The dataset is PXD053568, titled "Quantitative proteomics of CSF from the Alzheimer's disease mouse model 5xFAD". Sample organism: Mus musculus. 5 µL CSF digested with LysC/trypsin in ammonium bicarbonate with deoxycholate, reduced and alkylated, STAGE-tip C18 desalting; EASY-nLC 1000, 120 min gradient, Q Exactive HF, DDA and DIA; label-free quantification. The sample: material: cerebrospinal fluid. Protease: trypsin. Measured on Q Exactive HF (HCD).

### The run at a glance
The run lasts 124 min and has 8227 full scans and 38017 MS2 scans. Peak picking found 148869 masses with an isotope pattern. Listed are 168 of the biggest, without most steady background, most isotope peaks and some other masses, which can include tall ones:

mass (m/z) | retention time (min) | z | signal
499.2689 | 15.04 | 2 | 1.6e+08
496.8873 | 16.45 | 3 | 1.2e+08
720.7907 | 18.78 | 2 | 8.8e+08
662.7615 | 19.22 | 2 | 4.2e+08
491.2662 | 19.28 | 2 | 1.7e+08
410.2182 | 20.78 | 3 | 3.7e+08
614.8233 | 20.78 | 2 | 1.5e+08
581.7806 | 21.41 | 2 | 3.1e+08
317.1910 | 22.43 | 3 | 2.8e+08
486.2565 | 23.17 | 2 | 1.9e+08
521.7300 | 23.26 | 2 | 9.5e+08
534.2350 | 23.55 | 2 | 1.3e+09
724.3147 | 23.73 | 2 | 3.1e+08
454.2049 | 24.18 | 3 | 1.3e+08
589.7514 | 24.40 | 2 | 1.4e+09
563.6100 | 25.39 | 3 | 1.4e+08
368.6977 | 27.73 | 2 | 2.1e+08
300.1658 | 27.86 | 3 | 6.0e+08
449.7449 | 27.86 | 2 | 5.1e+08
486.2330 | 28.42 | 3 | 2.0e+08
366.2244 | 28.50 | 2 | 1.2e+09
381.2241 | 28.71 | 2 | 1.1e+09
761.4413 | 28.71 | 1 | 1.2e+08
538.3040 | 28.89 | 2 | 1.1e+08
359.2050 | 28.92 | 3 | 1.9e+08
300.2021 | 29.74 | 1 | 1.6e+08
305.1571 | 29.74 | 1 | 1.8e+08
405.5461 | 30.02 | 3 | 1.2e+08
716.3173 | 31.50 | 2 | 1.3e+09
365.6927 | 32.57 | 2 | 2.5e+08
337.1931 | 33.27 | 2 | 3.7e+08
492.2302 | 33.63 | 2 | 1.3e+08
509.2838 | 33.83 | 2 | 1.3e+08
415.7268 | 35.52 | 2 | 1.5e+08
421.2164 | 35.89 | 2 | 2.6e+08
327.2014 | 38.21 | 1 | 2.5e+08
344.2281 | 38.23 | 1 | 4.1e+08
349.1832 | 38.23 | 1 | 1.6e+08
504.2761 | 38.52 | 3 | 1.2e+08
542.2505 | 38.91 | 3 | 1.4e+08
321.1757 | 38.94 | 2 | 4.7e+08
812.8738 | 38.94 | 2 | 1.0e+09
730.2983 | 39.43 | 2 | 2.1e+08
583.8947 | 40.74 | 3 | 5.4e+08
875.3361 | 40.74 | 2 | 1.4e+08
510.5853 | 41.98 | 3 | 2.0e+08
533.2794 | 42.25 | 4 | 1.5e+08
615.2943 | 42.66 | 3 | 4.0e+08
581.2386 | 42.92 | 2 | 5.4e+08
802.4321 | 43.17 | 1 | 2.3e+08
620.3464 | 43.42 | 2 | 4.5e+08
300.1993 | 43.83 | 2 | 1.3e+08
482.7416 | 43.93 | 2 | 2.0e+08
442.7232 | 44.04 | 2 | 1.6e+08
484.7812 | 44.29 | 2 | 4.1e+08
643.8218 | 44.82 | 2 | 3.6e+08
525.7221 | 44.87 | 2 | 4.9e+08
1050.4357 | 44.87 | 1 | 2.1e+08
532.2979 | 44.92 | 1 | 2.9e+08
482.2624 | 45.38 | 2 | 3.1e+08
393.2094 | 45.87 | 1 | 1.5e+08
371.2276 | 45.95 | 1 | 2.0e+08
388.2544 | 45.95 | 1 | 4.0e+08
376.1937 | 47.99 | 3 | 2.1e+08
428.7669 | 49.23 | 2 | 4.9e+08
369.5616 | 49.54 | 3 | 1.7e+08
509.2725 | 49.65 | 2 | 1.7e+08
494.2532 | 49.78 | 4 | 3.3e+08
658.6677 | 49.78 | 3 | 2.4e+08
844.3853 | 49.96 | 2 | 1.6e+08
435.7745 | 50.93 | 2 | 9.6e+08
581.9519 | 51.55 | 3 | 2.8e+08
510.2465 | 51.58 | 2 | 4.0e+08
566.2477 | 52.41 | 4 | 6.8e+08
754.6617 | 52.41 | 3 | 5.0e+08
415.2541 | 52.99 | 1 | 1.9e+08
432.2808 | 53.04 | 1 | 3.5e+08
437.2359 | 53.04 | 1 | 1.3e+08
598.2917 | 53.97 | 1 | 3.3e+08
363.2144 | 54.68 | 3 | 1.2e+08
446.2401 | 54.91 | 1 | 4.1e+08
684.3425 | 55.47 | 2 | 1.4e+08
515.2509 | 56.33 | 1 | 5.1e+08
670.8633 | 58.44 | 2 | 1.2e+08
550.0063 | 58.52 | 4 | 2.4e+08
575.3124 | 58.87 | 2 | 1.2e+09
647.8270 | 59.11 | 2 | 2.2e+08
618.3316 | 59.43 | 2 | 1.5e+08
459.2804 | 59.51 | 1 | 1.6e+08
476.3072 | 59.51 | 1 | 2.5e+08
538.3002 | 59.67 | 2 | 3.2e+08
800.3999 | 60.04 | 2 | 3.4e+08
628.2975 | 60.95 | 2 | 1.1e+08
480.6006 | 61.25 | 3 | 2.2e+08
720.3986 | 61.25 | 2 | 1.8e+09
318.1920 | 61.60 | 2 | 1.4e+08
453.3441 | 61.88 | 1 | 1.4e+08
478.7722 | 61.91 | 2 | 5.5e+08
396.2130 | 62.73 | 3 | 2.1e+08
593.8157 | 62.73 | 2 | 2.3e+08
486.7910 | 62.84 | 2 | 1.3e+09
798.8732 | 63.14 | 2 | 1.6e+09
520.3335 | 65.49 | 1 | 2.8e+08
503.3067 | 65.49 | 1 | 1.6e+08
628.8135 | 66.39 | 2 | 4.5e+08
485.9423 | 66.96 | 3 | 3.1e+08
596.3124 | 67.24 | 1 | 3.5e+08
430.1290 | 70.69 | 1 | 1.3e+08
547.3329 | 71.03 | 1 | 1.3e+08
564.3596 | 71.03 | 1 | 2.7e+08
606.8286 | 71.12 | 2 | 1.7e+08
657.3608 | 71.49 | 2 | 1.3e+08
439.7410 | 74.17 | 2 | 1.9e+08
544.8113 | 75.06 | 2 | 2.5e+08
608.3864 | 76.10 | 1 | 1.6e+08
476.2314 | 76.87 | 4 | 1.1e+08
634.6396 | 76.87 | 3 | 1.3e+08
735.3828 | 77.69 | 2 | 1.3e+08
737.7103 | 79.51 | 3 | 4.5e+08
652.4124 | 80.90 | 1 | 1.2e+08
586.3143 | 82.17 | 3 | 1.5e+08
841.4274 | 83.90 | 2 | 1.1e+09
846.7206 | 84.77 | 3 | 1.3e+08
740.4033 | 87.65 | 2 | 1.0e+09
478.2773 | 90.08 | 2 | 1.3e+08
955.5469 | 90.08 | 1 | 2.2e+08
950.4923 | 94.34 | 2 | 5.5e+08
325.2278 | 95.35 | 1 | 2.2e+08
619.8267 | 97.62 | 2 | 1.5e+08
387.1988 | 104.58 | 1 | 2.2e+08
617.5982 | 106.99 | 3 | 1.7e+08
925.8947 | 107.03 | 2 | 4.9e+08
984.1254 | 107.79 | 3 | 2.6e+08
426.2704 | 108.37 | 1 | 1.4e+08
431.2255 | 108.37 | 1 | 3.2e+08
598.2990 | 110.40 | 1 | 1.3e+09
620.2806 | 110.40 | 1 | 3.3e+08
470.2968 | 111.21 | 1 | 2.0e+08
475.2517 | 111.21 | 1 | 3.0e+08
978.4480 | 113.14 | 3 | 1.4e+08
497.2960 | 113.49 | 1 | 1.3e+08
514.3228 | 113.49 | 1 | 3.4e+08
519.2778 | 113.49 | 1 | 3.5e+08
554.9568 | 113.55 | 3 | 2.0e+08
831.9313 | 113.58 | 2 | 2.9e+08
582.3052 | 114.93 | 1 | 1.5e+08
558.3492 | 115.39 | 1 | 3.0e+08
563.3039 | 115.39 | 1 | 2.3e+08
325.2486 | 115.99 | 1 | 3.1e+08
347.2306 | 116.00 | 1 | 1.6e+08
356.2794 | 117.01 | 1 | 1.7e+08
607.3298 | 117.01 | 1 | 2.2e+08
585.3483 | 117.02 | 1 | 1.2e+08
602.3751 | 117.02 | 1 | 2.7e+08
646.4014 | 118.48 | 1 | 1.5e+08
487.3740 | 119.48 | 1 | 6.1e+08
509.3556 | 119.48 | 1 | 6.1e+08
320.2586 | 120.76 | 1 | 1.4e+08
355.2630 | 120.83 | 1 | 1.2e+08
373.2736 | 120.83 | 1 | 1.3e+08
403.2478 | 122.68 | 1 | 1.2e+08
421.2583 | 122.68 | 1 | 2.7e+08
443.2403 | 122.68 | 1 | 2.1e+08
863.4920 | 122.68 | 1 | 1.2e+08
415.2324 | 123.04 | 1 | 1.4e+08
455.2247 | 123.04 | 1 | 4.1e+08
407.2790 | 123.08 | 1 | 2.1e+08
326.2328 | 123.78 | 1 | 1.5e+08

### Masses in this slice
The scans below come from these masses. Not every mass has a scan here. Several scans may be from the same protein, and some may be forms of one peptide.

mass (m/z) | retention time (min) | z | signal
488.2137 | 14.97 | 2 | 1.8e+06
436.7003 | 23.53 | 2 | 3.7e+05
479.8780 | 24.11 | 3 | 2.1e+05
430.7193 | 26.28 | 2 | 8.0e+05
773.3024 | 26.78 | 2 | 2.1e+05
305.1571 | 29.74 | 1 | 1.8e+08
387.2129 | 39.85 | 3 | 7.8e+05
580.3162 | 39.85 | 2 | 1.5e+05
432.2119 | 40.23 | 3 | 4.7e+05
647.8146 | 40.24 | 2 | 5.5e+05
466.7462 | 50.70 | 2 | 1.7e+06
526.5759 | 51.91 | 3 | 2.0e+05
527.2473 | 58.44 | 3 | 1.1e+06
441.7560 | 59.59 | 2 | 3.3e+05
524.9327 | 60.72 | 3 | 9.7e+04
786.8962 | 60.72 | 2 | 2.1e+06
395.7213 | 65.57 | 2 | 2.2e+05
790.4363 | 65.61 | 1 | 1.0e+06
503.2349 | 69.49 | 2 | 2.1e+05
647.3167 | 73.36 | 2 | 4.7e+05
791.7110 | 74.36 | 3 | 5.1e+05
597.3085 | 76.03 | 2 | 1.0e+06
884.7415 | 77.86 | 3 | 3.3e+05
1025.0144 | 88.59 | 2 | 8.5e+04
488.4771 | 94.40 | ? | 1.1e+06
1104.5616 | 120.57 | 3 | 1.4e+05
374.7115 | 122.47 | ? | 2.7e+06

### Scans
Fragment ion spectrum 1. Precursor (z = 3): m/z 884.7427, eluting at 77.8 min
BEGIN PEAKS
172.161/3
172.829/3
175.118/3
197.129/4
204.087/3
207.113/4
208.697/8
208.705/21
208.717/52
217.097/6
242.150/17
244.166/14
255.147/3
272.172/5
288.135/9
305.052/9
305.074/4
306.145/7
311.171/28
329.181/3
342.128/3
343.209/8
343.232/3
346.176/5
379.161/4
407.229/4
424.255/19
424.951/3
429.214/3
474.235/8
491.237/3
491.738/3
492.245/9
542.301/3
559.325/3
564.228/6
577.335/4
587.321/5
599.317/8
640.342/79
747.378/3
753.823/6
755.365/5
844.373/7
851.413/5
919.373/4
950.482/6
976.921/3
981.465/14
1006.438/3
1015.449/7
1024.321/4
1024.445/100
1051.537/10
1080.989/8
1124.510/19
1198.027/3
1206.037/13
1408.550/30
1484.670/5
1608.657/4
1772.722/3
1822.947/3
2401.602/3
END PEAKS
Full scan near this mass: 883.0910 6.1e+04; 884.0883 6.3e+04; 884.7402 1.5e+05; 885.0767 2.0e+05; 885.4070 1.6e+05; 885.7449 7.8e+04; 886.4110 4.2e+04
Best match: GAIYSIPISEDGGGGSSTPEDPAEAPR + a sodium ion in place of a proton (+21.982 Da) (site open)
Certainty: 0.40
Other contenders: nothing close
Labelled peaks: y1 175.118, y2 272.172, y3 343.209, y6 640.342, y7 755.365, y9 981.465, y9 2+ 491.237, y16 1484.670, y19 2+ 919.373, y21 2+ 1024.445, y22 2+ 1080.989, y23 2+ 1124.510, y24 2+ 1206.037, b3 242.150, b5 492.245, y2-NH3 255.147, y21-H2O 2+ 1015.449, b5-H2O 474.235, b6-H2O 587.321, int(PED) 342.128, int(PISE[Cation:Na]D) 564.228, y9 2+ iso1 491.738

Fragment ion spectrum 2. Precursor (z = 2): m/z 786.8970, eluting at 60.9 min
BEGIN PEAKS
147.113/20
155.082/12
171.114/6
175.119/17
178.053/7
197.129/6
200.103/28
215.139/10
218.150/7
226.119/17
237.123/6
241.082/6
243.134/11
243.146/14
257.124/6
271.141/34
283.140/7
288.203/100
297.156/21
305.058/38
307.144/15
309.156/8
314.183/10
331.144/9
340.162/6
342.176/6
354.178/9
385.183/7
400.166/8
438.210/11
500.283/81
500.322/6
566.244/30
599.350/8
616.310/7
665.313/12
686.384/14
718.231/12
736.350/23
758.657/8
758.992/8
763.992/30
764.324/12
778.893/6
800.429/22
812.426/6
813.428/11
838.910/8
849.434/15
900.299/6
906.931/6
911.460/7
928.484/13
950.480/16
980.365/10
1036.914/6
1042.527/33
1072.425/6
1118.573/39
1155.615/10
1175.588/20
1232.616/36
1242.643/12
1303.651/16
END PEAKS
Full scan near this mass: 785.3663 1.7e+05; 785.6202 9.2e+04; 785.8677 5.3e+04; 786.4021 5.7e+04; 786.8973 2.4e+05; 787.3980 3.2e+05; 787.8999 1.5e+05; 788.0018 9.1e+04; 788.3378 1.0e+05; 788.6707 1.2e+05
Best match: LGC[Carbamidomethyl]SLNQNSVPDIR
Certainty: 0.99
Other contenders: nothing close
Labelled peaks: y1 175.119, y2 288.203, y4 500.283, y5 599.350, y6 686.384, y7 800.429, y8 928.484, y9 1042.527, y10 1155.615, y11 1242.643, b2 171.114, b3 331.144, y8-NH3 911.460, b4-H2O 400.166

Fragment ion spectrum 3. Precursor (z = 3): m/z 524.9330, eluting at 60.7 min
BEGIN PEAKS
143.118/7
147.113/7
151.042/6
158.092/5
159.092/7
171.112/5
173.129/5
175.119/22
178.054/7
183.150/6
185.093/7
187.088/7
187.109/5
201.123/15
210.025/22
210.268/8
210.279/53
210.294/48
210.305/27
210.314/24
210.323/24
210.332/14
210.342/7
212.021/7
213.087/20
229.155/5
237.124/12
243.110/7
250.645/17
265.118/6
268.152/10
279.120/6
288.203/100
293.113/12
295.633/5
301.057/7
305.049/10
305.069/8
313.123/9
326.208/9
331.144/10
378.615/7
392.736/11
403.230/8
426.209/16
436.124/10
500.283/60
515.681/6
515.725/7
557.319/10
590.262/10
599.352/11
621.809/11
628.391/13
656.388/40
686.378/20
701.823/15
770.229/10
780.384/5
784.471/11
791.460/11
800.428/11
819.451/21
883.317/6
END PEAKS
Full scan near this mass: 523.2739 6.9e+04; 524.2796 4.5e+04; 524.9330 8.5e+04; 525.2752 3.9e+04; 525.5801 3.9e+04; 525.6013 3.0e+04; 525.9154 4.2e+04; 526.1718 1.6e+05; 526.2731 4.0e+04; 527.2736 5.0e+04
Same neutral mass as scan 2, in a different charge state and at about the same time. Shared peaks include that scan's b2, b3, y1, y2, y4, y5, y6 and y7.
Best match: LGC[Carbamidomethyl]SLNQNSVPDIR
Certainty: 0.99
Other contenders: nothing close
Labelled peaks: y1 175.119, y2 288.203, y3 403.230, y4 500.283, y4 2+ 250.645, y5 599.352, y6 686.378, y7 800.428, b2 171.112, b3 331.144, y1-NH3 158.092, a2 143.118

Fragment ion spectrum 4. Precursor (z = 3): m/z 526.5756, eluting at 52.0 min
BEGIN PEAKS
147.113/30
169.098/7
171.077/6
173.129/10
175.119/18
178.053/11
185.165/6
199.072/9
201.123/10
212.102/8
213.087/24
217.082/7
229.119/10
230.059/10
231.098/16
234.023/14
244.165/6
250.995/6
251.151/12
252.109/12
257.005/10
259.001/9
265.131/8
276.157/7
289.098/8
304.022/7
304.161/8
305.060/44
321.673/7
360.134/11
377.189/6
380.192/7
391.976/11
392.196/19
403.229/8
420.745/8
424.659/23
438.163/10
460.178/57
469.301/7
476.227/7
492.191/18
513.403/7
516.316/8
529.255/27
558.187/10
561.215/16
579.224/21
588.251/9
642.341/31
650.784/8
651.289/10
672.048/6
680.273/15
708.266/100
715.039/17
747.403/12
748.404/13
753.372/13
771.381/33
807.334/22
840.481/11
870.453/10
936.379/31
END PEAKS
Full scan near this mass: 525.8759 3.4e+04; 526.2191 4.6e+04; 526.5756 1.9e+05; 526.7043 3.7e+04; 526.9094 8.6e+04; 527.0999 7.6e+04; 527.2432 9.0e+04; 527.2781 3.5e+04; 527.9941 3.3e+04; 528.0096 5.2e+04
Best match: M[Oxidation]QSFS[Dehydrated]EVELHNMK
Certainty: 0.40
Other contenders: M[Oxidation]QS[Dehydrated]FSEVELHNMK 0.25; M[Oxidation]QSFSE[Dehydrated]VELHNMK 0.20
Same sequence; the site is what is uncertain.
Labelled peaks (best match): y1 147.113, y3 392.196, y4 529.255, y4 2+ 265.131, y5 642.341, y5 2+ 321.673, y6 771.381, y7 870.453, b5 579.224, b6 708.266, b7 807.334, b8 936.379, b11 2+ 650.784, y6-H2O 753.372, y6-H2O 2+ 377.189, b2-CH4SO 212.102, b4-H2O 492.191, b5-H2O 561.215, a6 680.273, int(S[Dehydrated]E-CO) 171.077, int(S[Dehydrated]E) 199.072, int(EV-CO) 201.123, int(EV) 229.119, int(LH) 251.151, int(HN) 252.109, int(ELH) 380.192, b11 2+ iso1 651.289

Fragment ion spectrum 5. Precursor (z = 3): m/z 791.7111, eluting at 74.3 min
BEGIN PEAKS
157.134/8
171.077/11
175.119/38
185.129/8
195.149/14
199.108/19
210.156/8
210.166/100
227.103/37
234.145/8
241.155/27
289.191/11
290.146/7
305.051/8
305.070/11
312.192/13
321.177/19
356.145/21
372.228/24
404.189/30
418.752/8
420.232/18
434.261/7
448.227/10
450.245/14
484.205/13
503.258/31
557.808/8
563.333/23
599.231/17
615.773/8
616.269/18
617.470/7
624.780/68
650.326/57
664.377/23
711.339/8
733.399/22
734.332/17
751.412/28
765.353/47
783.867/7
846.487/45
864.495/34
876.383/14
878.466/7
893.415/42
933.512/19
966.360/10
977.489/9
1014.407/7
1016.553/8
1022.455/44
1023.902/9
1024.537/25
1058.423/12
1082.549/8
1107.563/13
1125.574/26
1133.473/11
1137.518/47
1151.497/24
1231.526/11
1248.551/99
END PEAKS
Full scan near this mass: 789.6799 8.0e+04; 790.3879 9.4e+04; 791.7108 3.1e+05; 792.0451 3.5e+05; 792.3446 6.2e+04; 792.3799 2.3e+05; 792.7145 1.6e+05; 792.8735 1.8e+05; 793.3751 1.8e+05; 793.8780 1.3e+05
Best match: ALGAHLTSIC[Carbamidomethyl]TPEEQDFVNDR
Certainty: 0.99
Other contenders: nothing close
Labelled peaks: y1 175.119, y2 290.146, y3 404.189, y4 503.258, y5 650.326, y6 765.353, y7 893.415, y8 1022.455, y9 1151.497, y10 1248.551, y10 2+ 624.780, b2 185.129, b5 450.245, b6 563.333, b7 664.377, b8 751.412, b9 864.495, b11 1125.574, y7-NH3 876.383, y10-NH3 1231.526, y10-H2O 2+ 615.773, y10-NH3 2+ 616.269, b8-H2O 733.399, b9-H2O 846.487, b11-H2O 1107.563, a2 157.134, int(TP) 199.108, int(PE) 227.103, int(PEE) 356.145, int(PEEQ) 484.205, int(PEEQD) 599.231

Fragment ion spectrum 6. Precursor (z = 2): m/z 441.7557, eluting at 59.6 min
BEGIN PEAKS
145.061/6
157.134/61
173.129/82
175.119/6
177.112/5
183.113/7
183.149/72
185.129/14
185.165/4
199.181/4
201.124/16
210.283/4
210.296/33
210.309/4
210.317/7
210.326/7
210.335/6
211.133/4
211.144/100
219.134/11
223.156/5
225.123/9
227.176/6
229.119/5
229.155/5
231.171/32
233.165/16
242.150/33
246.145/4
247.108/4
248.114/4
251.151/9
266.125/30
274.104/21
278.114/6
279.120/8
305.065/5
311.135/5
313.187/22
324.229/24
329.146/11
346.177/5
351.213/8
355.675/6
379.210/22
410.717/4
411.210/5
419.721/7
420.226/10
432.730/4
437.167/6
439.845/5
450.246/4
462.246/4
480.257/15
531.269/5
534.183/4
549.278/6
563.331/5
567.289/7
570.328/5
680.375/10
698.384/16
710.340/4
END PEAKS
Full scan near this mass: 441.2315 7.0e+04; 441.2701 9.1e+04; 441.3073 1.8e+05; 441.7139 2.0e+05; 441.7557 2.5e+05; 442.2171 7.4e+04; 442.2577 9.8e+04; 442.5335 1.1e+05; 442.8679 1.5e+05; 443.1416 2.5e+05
Compared with scan 5, the neutral mass is about 1490.61 Da lighter. The peaks in common include that scan's b2, b5 and b6.
Best match: ALGAHLTSI
Certainty: 0.99
Other contenders: nothing close
Labelled peaks: y2 219.134, y5 570.328, y7 698.384, b2 185.129, b3 242.150, b4 313.187, b5 450.246, b6 563.331, y2-H2O 201.124, y7-H2O 680.375, a2 157.134, int(GAH) 266.125, int(LGAH) 379.210

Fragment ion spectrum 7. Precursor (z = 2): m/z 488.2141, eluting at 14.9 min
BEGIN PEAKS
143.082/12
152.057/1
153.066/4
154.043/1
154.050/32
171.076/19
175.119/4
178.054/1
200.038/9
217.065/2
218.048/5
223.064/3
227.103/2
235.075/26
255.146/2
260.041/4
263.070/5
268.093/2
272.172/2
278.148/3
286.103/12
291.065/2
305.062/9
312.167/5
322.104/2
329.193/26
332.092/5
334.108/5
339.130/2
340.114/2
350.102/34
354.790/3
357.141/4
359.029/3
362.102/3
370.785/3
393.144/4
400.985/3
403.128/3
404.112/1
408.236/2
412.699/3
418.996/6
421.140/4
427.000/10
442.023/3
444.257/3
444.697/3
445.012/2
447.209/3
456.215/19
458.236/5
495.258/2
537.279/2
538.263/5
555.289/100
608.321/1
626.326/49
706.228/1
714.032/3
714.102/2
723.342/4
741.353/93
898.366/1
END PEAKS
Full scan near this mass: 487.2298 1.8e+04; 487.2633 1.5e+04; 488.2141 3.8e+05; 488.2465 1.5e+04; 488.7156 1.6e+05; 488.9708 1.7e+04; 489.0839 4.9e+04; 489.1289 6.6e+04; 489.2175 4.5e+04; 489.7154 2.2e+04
Best match: SM[Oxidation]DAPEGPR
Certainty: 0.99
Other contenders: nothing close
Labelled peaks: y1 175.119, y2 272.172, y3 329.193, y4 458.236, y5 555.289, y5 2+ 278.148, y6 626.326, y7 741.353, y8 2+ 444.697, b2 235.075, b3 350.102, b4 421.140, y2-NH3 255.146, y3-NH3 312.167, y5-H2O 537.279, y5-NH3 538.263, y6-H2O 608.321, y7-H2O 723.342, y8-CH4SO 2+ 412.699, b2-CH4SO 171.076, b2-H2O 217.065, b3-CH4SO 286.103, b3-H2O 332.092, b4-CH4SO 357.141, b4-H2O 403.128, a3 322.104, a4 393.144, prec-CH4SO 2+ 456.215, int(PE) 227.103, int(M[Oxidation]D) 263.070, int(M[Oxidation]DA) 334.108

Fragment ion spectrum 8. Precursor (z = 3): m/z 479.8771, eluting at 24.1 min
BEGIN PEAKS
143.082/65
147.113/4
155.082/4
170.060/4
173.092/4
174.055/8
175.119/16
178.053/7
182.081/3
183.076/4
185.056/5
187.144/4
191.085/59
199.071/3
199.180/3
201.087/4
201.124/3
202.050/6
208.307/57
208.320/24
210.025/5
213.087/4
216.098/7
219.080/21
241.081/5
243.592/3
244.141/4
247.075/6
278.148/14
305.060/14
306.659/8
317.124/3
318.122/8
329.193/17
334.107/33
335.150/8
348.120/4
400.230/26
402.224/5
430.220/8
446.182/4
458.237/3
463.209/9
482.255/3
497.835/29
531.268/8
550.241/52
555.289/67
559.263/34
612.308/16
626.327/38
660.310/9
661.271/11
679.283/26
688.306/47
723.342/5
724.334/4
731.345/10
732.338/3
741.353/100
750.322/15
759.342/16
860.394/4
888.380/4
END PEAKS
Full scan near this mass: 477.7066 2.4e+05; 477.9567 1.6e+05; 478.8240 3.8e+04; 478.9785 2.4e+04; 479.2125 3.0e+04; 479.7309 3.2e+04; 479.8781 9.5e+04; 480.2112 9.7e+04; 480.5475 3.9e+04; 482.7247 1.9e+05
Best match: RSWEEAESQC[Carbamidomethyl]R
Certainty: 0.99
Other contenders: nothing close
Labelled peaks: y1 175.119, y2 335.150, y3 463.209, y4 550.241, y5 679.283, y6 750.322, b2 244.141, b3 430.220, b4 559.263, b5 688.306, b6 759.342, b7 888.380, y2-NH3 318.122, y3-NH3 446.182, y5-H2O 661.271, a3 402.224, a4 531.268, a5 660.310, a6 731.345, a7 860.394

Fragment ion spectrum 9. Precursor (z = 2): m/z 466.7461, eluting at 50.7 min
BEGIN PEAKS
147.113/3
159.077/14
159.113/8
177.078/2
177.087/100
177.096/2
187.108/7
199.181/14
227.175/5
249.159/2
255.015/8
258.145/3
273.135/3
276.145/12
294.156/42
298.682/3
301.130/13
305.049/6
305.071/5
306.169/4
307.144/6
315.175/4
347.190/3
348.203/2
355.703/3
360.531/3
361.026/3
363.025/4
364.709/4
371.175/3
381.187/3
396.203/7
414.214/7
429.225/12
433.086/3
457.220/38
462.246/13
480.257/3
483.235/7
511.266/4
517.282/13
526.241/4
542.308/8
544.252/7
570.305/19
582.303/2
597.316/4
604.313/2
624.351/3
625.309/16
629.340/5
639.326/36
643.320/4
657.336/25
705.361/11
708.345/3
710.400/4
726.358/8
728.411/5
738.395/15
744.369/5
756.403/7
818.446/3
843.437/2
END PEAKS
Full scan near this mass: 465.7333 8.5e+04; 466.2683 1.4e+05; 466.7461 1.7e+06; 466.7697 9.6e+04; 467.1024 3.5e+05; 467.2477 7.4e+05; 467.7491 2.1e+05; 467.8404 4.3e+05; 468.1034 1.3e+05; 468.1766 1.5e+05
Best match: GVHYISVSA
Certainty: 0.99
Other contenders: nothing close
Labelled peaks: y2 177.087, b3 294.156, b4 457.220, b5 570.305, b6 657.336, b7 756.403, b8 843.437, y2-H2O 159.077, y3-H2O 258.145, y8-H2O 2+ 429.225, b3-H2O 276.145, b7-H2O 738.395, a5 542.308, a6 629.340, a7 728.411, int(SV-CO) 159.113, int(SV) 187.108, int(HY-CO) 273.135, int(HY) 301.130, int(HYI) 414.214

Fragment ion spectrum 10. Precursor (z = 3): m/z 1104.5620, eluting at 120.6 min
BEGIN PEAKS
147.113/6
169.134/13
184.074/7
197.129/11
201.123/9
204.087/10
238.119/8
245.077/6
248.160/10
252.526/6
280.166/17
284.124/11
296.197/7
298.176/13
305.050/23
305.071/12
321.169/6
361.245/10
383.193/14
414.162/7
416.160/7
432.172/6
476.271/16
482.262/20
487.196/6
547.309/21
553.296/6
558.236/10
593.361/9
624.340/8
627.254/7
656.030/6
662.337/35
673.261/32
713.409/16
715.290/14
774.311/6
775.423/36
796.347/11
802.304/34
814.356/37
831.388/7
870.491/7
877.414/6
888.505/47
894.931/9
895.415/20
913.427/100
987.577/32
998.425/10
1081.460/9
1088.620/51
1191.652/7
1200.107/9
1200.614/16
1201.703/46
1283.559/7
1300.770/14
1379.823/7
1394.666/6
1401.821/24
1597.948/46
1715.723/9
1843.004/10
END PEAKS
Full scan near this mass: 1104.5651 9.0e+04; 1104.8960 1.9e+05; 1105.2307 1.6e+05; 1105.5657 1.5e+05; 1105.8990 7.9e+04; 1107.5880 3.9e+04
Best match: AASSDPGEVVPSAC[Carbamidomethyl]AADEPVTVLTVILDADLTK
Certainty: 0.99
Other contenders: nothing close
Labelled peaks: y1 147.113, y2 248.160, y3 361.245, y4 476.271, y5 547.309, y6 662.337, y7 775.423, y8 888.505, y9 987.577, y10 1088.620, y11 1201.703, y12 1300.770, y13 1401.821, y15 1597.948, b5 432.172, b8 715.290, b9 814.356, b10 913.427, y8-H2O 870.491, b5-H2O 414.162, b9-H2O 796.347, b10-H2O 895.415, int(VP-CO) 169.134, int(VP) 197.129, int(VT) 201.123, int(DE) 245.077, int(PVT-H2O) 280.166, int(PGE) 284.124, int(VVP) 296.197, int(PVT) 298.176, int(PGEV) 383.193, int(PSAC[Carbamidomethyl]) 416.160, int(PGEVV) 482.262, int(PSAC[Carbamidomethyl]A) 487.196, int(PSAC[Carbamidomethyl]AA) 558.236

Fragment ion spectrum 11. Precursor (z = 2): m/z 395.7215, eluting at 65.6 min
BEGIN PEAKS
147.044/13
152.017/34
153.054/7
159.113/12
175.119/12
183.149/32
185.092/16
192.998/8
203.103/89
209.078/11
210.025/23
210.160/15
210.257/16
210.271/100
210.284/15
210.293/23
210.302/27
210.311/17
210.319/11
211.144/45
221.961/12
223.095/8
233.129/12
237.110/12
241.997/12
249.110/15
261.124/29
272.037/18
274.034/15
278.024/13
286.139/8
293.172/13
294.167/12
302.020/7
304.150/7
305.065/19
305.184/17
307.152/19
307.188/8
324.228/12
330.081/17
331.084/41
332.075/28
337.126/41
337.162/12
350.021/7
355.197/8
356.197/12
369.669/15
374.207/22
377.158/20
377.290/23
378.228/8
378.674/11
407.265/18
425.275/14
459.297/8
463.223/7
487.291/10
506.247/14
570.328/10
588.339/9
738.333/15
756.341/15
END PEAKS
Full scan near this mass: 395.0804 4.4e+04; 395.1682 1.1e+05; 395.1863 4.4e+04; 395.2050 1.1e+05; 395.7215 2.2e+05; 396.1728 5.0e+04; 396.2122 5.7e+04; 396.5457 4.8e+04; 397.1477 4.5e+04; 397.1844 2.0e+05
Best match: YPIITPS
Certainty: 0.90
Other contenders: nothing close
Labelled peaks: y2 203.103, y3 304.150, b2 261.124, b3 374.207, b4 487.291, b5 588.339, y2-H2O 185.092, y3-H2O 286.139, b3-H2O 356.197, b5-H2O 570.328, a2 233.129, a4 459.297

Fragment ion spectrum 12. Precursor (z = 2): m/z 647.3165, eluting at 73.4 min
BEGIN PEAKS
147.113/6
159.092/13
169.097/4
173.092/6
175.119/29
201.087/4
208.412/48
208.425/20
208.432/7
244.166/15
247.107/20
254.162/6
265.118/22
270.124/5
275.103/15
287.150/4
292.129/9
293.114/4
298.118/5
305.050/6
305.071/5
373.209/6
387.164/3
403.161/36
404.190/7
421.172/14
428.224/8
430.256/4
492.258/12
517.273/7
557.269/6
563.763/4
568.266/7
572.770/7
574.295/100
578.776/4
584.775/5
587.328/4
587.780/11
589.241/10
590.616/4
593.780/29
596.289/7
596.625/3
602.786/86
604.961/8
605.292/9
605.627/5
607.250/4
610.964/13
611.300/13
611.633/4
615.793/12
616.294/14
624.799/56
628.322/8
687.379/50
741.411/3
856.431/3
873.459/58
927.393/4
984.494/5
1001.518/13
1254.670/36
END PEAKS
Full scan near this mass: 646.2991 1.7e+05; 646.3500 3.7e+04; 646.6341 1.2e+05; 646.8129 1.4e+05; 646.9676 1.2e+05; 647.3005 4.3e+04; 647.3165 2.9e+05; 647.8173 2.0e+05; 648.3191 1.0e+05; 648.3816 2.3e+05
Best match: EYQWIGLNDR
Certainty: 0.99
Other contenders: nothing close
Labelled peaks: y1 175.119, y3 404.190, y4 517.273, y5 574.295, y6 687.379, y7 873.459, y8 1001.518, b2 293.114, b3 421.172, b4 607.250, y3-NH3 387.164, y5-NH3 557.269, y7-NH3 856.431, y7-H2O 2+ 428.224, y8-NH3 984.494, y8-H2O 2+ 492.258, b2-H2O 275.103, b3-H2O 403.161, b4-H2O 589.241, a2 265.118, int(YQ) 292.129, W immonium 159.092

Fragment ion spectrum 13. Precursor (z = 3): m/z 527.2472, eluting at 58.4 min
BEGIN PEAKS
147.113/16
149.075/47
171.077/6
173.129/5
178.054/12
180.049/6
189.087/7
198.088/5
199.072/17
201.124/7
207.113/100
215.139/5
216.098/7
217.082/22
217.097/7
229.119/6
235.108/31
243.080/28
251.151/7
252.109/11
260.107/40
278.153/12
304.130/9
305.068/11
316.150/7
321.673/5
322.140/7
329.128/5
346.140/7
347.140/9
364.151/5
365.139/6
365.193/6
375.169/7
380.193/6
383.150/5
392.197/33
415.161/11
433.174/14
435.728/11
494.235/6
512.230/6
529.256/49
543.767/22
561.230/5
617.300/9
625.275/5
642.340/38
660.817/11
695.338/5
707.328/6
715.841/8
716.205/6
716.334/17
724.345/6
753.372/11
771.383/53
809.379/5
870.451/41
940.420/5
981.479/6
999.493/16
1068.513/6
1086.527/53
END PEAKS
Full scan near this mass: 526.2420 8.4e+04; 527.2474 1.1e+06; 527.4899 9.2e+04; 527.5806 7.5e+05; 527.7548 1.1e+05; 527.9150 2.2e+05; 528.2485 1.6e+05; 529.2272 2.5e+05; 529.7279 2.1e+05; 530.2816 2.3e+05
Best match: MQSFSEVELHNMK
Certainty: 0.99
Other contenders: nothing close
Labelled peaks: y1 147.113, y2 278.153, y3 392.197, y4 529.256, y5 642.340, y5 2+ 321.673, y6 771.383, y7 870.451, y7 2+ 435.728, y8 999.493, y9 1086.527, y9 2+ 543.767, y10 2+ 617.300, y11 2+ 660.817, b2 260.107, b3 347.140, y3-NH3 375.169, y4-NH3 512.230, y6-H2O 753.372, y8-H2O 981.479, y9-H2O 1068.513, y12-H2O 2+ 715.841, y12-NH3 2+ 716.334, b2-NH3 243.080, b3-H2O 329.128, int(SE-CO) 189.087, int(QS-H2O) 198.088, int(SE-H2O) 199.072, int(EV-CO) 201.124, int(SF-CO) 207.113, int(QS) 216.098, int(SE) 217.082, int(SF-H2O) 217.097, int(EV) 229.119, int(SF) 235.108, int(LH) 251.151, int(HN) 252.109, int(SFS-H2O) 304.130, int(SEV) 316.150, int(SFS) 322.140, int(FSE-H2O) 346.140, int(FSE) 364.151, int(LHN) 365.193, int(ELH) 380.193, int(HNM) 383.150, int(ELHN) 494.235

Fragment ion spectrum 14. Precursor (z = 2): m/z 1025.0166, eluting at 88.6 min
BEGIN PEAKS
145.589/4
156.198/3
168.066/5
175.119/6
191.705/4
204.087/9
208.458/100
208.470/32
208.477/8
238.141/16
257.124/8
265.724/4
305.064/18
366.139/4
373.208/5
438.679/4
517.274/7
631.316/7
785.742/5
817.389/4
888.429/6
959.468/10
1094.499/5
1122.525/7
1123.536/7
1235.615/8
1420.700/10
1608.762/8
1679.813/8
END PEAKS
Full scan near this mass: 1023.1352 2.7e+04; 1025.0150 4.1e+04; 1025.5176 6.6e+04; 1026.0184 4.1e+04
Best match: GAQIASTGQLYAAWNGGLDR
Certainty: 0.99
Other contenders: nothing close
Labelled peaks: y1 175.119, y5 517.274, y6 631.316, y7 817.389, y8 888.429, y9 959.468, y10 1122.525, y11 1235.615, y13 1420.700, y15 1608.762, y16 1679.813, b3 257.124, int(IAST) 373.208, y10 iso1 1123.536

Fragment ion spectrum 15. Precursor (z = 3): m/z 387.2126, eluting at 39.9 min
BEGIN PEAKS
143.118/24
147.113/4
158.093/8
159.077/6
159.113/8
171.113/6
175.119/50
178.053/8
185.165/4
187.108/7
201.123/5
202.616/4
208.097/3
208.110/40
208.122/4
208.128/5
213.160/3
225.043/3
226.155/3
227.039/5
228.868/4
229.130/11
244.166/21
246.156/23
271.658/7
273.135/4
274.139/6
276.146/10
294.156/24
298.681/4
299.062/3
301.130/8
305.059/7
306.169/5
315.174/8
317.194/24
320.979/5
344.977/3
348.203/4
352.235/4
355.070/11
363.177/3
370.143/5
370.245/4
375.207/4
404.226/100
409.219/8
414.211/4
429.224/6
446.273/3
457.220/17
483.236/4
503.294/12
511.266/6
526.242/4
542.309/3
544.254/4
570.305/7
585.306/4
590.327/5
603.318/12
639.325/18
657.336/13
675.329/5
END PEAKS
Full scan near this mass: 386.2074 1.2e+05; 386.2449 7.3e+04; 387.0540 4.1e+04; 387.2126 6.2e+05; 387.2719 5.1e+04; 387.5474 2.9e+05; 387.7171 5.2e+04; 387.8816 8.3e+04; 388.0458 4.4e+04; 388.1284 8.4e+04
Relative to scan 9, this peptide measures about 227.14 Da heavier. The peaks in common include scan 9's b3, b4, b5 and b6. Shifted by that mass: that scan's y2 to 404.226 (y4 here).
Best match: GVHYISVSAAR
Certainty: 0.99
Other contenders: nothing close
Labelled peaks: y1 175.119, y2 246.156, y3 317.194, y4 404.226, y4 2+ 202.616, y5 503.294, y6 590.327, b3 294.156, b4 457.220, b5 570.305, b6 657.336, y1-NH3 158.093, y2-NH3 229.130, b3-H2O 276.146, b6-H2O 639.325, a4 429.224, a5 542.309, int(SA) 159.077, int(SV-CO) 159.113, int(SV) 187.108, int(IS) 201.123, int(HY-CO) 273.135, int(SVS) 274.139, int(HY) 301.130, int(HYI) 414.211

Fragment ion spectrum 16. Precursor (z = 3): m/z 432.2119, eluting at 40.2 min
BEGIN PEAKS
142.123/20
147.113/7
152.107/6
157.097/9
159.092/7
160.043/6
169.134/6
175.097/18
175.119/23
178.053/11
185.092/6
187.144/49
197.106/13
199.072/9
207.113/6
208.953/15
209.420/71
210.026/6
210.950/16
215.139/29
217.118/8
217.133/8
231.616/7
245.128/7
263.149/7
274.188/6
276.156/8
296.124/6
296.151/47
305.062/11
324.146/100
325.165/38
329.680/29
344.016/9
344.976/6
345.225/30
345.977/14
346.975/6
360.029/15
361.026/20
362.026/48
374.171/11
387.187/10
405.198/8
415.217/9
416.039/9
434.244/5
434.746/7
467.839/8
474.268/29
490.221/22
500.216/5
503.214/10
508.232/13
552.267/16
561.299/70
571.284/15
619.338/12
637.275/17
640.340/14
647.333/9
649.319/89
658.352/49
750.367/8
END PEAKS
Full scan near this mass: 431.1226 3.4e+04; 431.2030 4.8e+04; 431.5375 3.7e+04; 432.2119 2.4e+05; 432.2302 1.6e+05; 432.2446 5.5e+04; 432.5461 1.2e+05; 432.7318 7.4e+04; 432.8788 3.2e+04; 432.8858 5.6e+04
Best match: HWPSEPSEAVR
Certainty: 0.99
Other contenders: nothing close
Labelled peaks: y1 175.119, y2 274.188, y3 345.225, y4 474.268, y5 561.299, y6 658.352, y6 2+ 329.680, b2 324.146, b4 508.232, b5 637.275, y6-H2O 640.340, b4-H2O 490.221, a2 296.151, int(SEAV) 387.187, int(WPSE) 500.216, W immonium 159.092

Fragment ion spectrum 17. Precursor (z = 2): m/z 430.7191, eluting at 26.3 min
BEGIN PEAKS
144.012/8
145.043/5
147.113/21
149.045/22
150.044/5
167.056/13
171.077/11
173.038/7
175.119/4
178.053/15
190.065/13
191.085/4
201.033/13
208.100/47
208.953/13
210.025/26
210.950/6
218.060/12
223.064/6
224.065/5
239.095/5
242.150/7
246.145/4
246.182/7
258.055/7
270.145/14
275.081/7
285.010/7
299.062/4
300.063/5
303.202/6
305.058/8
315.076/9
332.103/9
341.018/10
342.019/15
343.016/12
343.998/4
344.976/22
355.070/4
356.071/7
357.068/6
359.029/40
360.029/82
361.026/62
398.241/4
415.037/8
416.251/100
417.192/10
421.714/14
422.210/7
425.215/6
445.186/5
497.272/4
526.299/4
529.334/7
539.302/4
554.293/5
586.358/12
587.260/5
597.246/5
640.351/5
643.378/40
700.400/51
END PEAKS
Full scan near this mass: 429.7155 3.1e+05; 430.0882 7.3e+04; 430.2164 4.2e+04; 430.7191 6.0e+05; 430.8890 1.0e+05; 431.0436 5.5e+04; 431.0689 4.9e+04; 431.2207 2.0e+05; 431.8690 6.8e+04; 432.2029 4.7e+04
Best match: C[Carbamidomethyl]GGGLP[Oxidation]GVK
Certainty: 0.90
Other contenders: nothing close
Labelled peaks: y1 147.113, y2 246.182, y3 303.202, y4 416.251, y5 529.334, y6 586.358, y7 643.378, y8 700.400, b2 218.060, b3 275.081, b4 332.103, b5 445.186, y4-H2O 398.241, b7-H2O 597.246, a2 190.065, a5 417.192, prec-H2O 2+ 421.714, prec-NH3 2+ 422.210, int(P[Oxidation]GV) 270.145

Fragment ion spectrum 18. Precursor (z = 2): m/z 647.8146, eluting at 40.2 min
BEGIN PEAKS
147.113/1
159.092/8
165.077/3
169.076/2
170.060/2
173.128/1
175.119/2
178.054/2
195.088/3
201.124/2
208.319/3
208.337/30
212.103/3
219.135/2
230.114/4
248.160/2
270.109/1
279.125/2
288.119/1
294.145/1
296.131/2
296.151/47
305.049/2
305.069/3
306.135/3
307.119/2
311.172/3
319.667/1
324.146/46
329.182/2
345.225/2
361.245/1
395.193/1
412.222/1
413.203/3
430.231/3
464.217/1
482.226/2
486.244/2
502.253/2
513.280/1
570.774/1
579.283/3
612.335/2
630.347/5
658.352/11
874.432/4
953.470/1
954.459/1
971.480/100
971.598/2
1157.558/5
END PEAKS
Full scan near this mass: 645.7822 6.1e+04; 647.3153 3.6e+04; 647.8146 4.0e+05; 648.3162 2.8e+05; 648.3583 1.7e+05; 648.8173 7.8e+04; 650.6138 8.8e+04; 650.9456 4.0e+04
The same neutral mass as scan 16, in a different charge state and at about the same time. The peaks in common include that scan's b2, y1, y3 and y6.
Best match: HWPSEPSEAVR
Certainty: 0.99
Other contenders: nothing close
Labelled peaks: y1 175.119, y3 345.225, y6 658.352, y8 874.432, y9 971.480, y9 2+ 486.244, y10 1157.558, y10 2+ 579.283, b2 324.146, y9-H2O 953.470, y9-NH3 954.459, y10-NH3 2+ 570.774, b2-H2O 306.135, a2 296.151, int(SEA-H2O) 270.109, int(SEA) 288.119, W immonium 159.092

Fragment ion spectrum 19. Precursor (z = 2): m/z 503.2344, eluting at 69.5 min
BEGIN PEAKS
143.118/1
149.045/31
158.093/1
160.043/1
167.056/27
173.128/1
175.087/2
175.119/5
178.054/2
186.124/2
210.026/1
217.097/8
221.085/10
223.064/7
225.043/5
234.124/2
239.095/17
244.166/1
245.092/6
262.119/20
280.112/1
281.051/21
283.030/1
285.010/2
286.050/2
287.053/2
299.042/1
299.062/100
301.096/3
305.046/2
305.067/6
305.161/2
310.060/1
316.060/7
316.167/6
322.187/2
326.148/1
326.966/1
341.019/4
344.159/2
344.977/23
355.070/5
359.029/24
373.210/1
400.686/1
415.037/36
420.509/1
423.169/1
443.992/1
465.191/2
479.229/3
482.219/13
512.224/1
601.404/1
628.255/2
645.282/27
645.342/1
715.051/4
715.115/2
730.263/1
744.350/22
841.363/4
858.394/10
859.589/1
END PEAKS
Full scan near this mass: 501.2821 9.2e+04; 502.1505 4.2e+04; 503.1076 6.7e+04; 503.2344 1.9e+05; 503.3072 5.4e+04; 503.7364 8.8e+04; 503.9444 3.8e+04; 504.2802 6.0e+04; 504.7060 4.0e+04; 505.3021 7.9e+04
Best match: FNVYC[Carbamidomethyl]FR
Certainty: 0.99
Other contenders: nothing close
Labelled peaks: y1 175.119, y2 322.187, y3 482.219, y4 645.282, y5 744.350, y6 858.394, b2 262.119, y1-NH3 158.093, y2-NH3 305.161, y3-NH3 465.191, y4-NH3 628.255, y6-NH3 841.363, b2-NH3 245.092, b3-NH3 344.159, a2 234.124, int(VYC[Carbamidomethyl]) 423.169

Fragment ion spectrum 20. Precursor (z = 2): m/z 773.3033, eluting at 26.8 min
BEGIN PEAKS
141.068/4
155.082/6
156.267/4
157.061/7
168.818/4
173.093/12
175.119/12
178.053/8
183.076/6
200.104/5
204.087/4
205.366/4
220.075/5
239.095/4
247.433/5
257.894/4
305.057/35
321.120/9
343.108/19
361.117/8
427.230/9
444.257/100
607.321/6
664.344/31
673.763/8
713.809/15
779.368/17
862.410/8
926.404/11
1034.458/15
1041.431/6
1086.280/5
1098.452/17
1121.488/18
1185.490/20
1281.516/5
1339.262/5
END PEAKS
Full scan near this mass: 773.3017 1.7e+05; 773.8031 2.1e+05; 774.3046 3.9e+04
Best match: EAC[Carbamidomethyl]SGDM[Oxidation]DGYP[Oxidation]GVR
Certainty: 0.70
Other contenders: nothing close
Labelled peaks: y1 175.119, y4 444.257, y5 607.321, y6 664.344, y7 779.368, y8 926.404, y9 1041.431, y10 1098.452, y11 1185.490, b3 361.117, y4-NH3 427.230, y8-CH4SO 862.410, y10-CH4SO 1034.458, y11-CH4SO 1121.488, y12-CH4SO 1281.516, b2-H2O 183.076, b3-H2O 343.108, a2 173.093

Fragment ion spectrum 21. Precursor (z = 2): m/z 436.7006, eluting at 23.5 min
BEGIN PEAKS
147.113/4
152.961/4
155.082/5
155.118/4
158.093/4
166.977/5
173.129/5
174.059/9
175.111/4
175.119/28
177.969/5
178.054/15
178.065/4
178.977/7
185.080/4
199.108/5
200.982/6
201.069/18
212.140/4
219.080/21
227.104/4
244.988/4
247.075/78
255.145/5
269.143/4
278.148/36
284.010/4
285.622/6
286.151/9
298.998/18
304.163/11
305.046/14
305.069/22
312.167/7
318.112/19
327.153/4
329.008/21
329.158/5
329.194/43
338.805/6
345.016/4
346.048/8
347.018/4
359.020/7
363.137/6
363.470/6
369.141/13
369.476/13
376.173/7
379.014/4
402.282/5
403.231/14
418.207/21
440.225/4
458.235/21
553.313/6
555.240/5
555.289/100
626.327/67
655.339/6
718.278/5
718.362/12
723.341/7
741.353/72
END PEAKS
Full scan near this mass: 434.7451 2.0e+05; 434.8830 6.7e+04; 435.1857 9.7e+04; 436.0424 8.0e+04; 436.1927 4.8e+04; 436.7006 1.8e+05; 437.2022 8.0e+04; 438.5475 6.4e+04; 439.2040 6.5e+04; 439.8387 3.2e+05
Compared with scan 7, the neutral mass is about 103.03 Da lighter. Recurring here: scan 7's y1, y3, y4, y5, y5 2+, y6 and y7. Shifted by that mass: scan 7's b3 to 247.075 (b2 here), b4 to 318.112 (b3 here).
Best match: MDAPEGPR
Certainty: 0.99
Other contenders: nothing close
Labelled peaks: y1 175.119, y3 329.194, y4 458.235, y5 555.289, y5 2+ 278.148, y6 626.327, y7 741.353, b2 247.075, b3 318.112, y1-NH3 158.093, y2-NH3 255.145, y3-NH3 312.167, y4-H2O 440.225, y5-H2O 2+ 269.143, y7-H2O 723.341, a2 219.080, int(GP) 155.082, int(PE-CO) 199.108, int(PE) 227.104

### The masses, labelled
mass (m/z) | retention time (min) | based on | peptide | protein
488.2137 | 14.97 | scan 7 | SM[Oxidation]DAPEGPR | Bcan
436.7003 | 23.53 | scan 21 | MDAPEGPR | Bcan
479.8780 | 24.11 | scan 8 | RSWEEAESQC[Carbamidomethyl]R | Bcan
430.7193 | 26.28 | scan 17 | C[Carbamidomethyl]GGGLP[Oxidation]GVK | Bcan
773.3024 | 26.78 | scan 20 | EAC[Carbamidomethyl]SGDM[Oxidation]DGYP[Oxidation]GVR (uncertain) | Bcan, if the peptide is right
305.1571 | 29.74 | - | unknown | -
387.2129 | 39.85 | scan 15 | GVHYISVSAAR | Dag1
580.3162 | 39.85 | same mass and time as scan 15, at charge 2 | GVHYISVSAAR | Dag1
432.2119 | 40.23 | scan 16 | HWPSEPSEAVR | Dag1
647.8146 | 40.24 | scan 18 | HWPSEPSEAVR | Dag1
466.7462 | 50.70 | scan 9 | GVHYISVSA | Dag1
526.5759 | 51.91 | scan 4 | M[Oxidation]QSFS[Dehydrated]EVELHNMK (site uncertain) | Dag1
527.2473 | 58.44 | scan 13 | MQSFSEVELHNMK | Dag1
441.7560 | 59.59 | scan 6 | ALGAHLTSI | Bcan
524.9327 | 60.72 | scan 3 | LGC[Carbamidomethyl]SLNQNSVPDIR | Dag1
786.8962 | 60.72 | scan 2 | LGC[Carbamidomethyl]SLNQNSVPDIR | Dag1
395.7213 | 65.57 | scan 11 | YPIITPS | Bcan
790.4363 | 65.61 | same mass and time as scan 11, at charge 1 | YPIITPS | Bcan
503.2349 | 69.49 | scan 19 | FNVYC[Carbamidomethyl]FR | Bcan
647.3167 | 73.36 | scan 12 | EYQWIGLNDR | Bcan
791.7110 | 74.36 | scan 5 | ALGAHLTSIC[Carbamidomethyl]TPEEQDFVNDR | Bcan
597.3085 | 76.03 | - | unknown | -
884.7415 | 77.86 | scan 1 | GAIYSIPISEDGGGGSSTPEDPAEAPR, carrying a sodium ion in place of a proton (+21.982 Da) at an undetermined site (only a guess) | Bcan, if the peptide is right
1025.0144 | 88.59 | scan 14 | GAQIASTGQLYAAWNGGLDR | Bcan
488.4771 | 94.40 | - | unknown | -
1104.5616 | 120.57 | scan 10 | AASSDPGEVVPSAC[Carbamidomethyl]AADEPVTVLTVILDADLTK | Dag1
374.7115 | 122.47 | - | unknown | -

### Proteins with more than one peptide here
- Scans 2, 3, 4, 9, 10, 13, 15, 16 and 18: 6 peptides of Dystroglycan 1 (Dag1, Q62165). These scans cover residues 28-38, 125-135, 167-199, 212-224 and 260-273 of its 893 residues.
- Scans 5, 6, 7, 8, 11, 12, 14, 17, 19 and 21: 10 peptides of Brevican core protein (Bcan, Q61361). These scans cover residues 280-299, 312-318, 321-329, 347-353, 683-714, 717-726 and 858-866 of its 883 residues. Scans 1 and 20 may belong here too.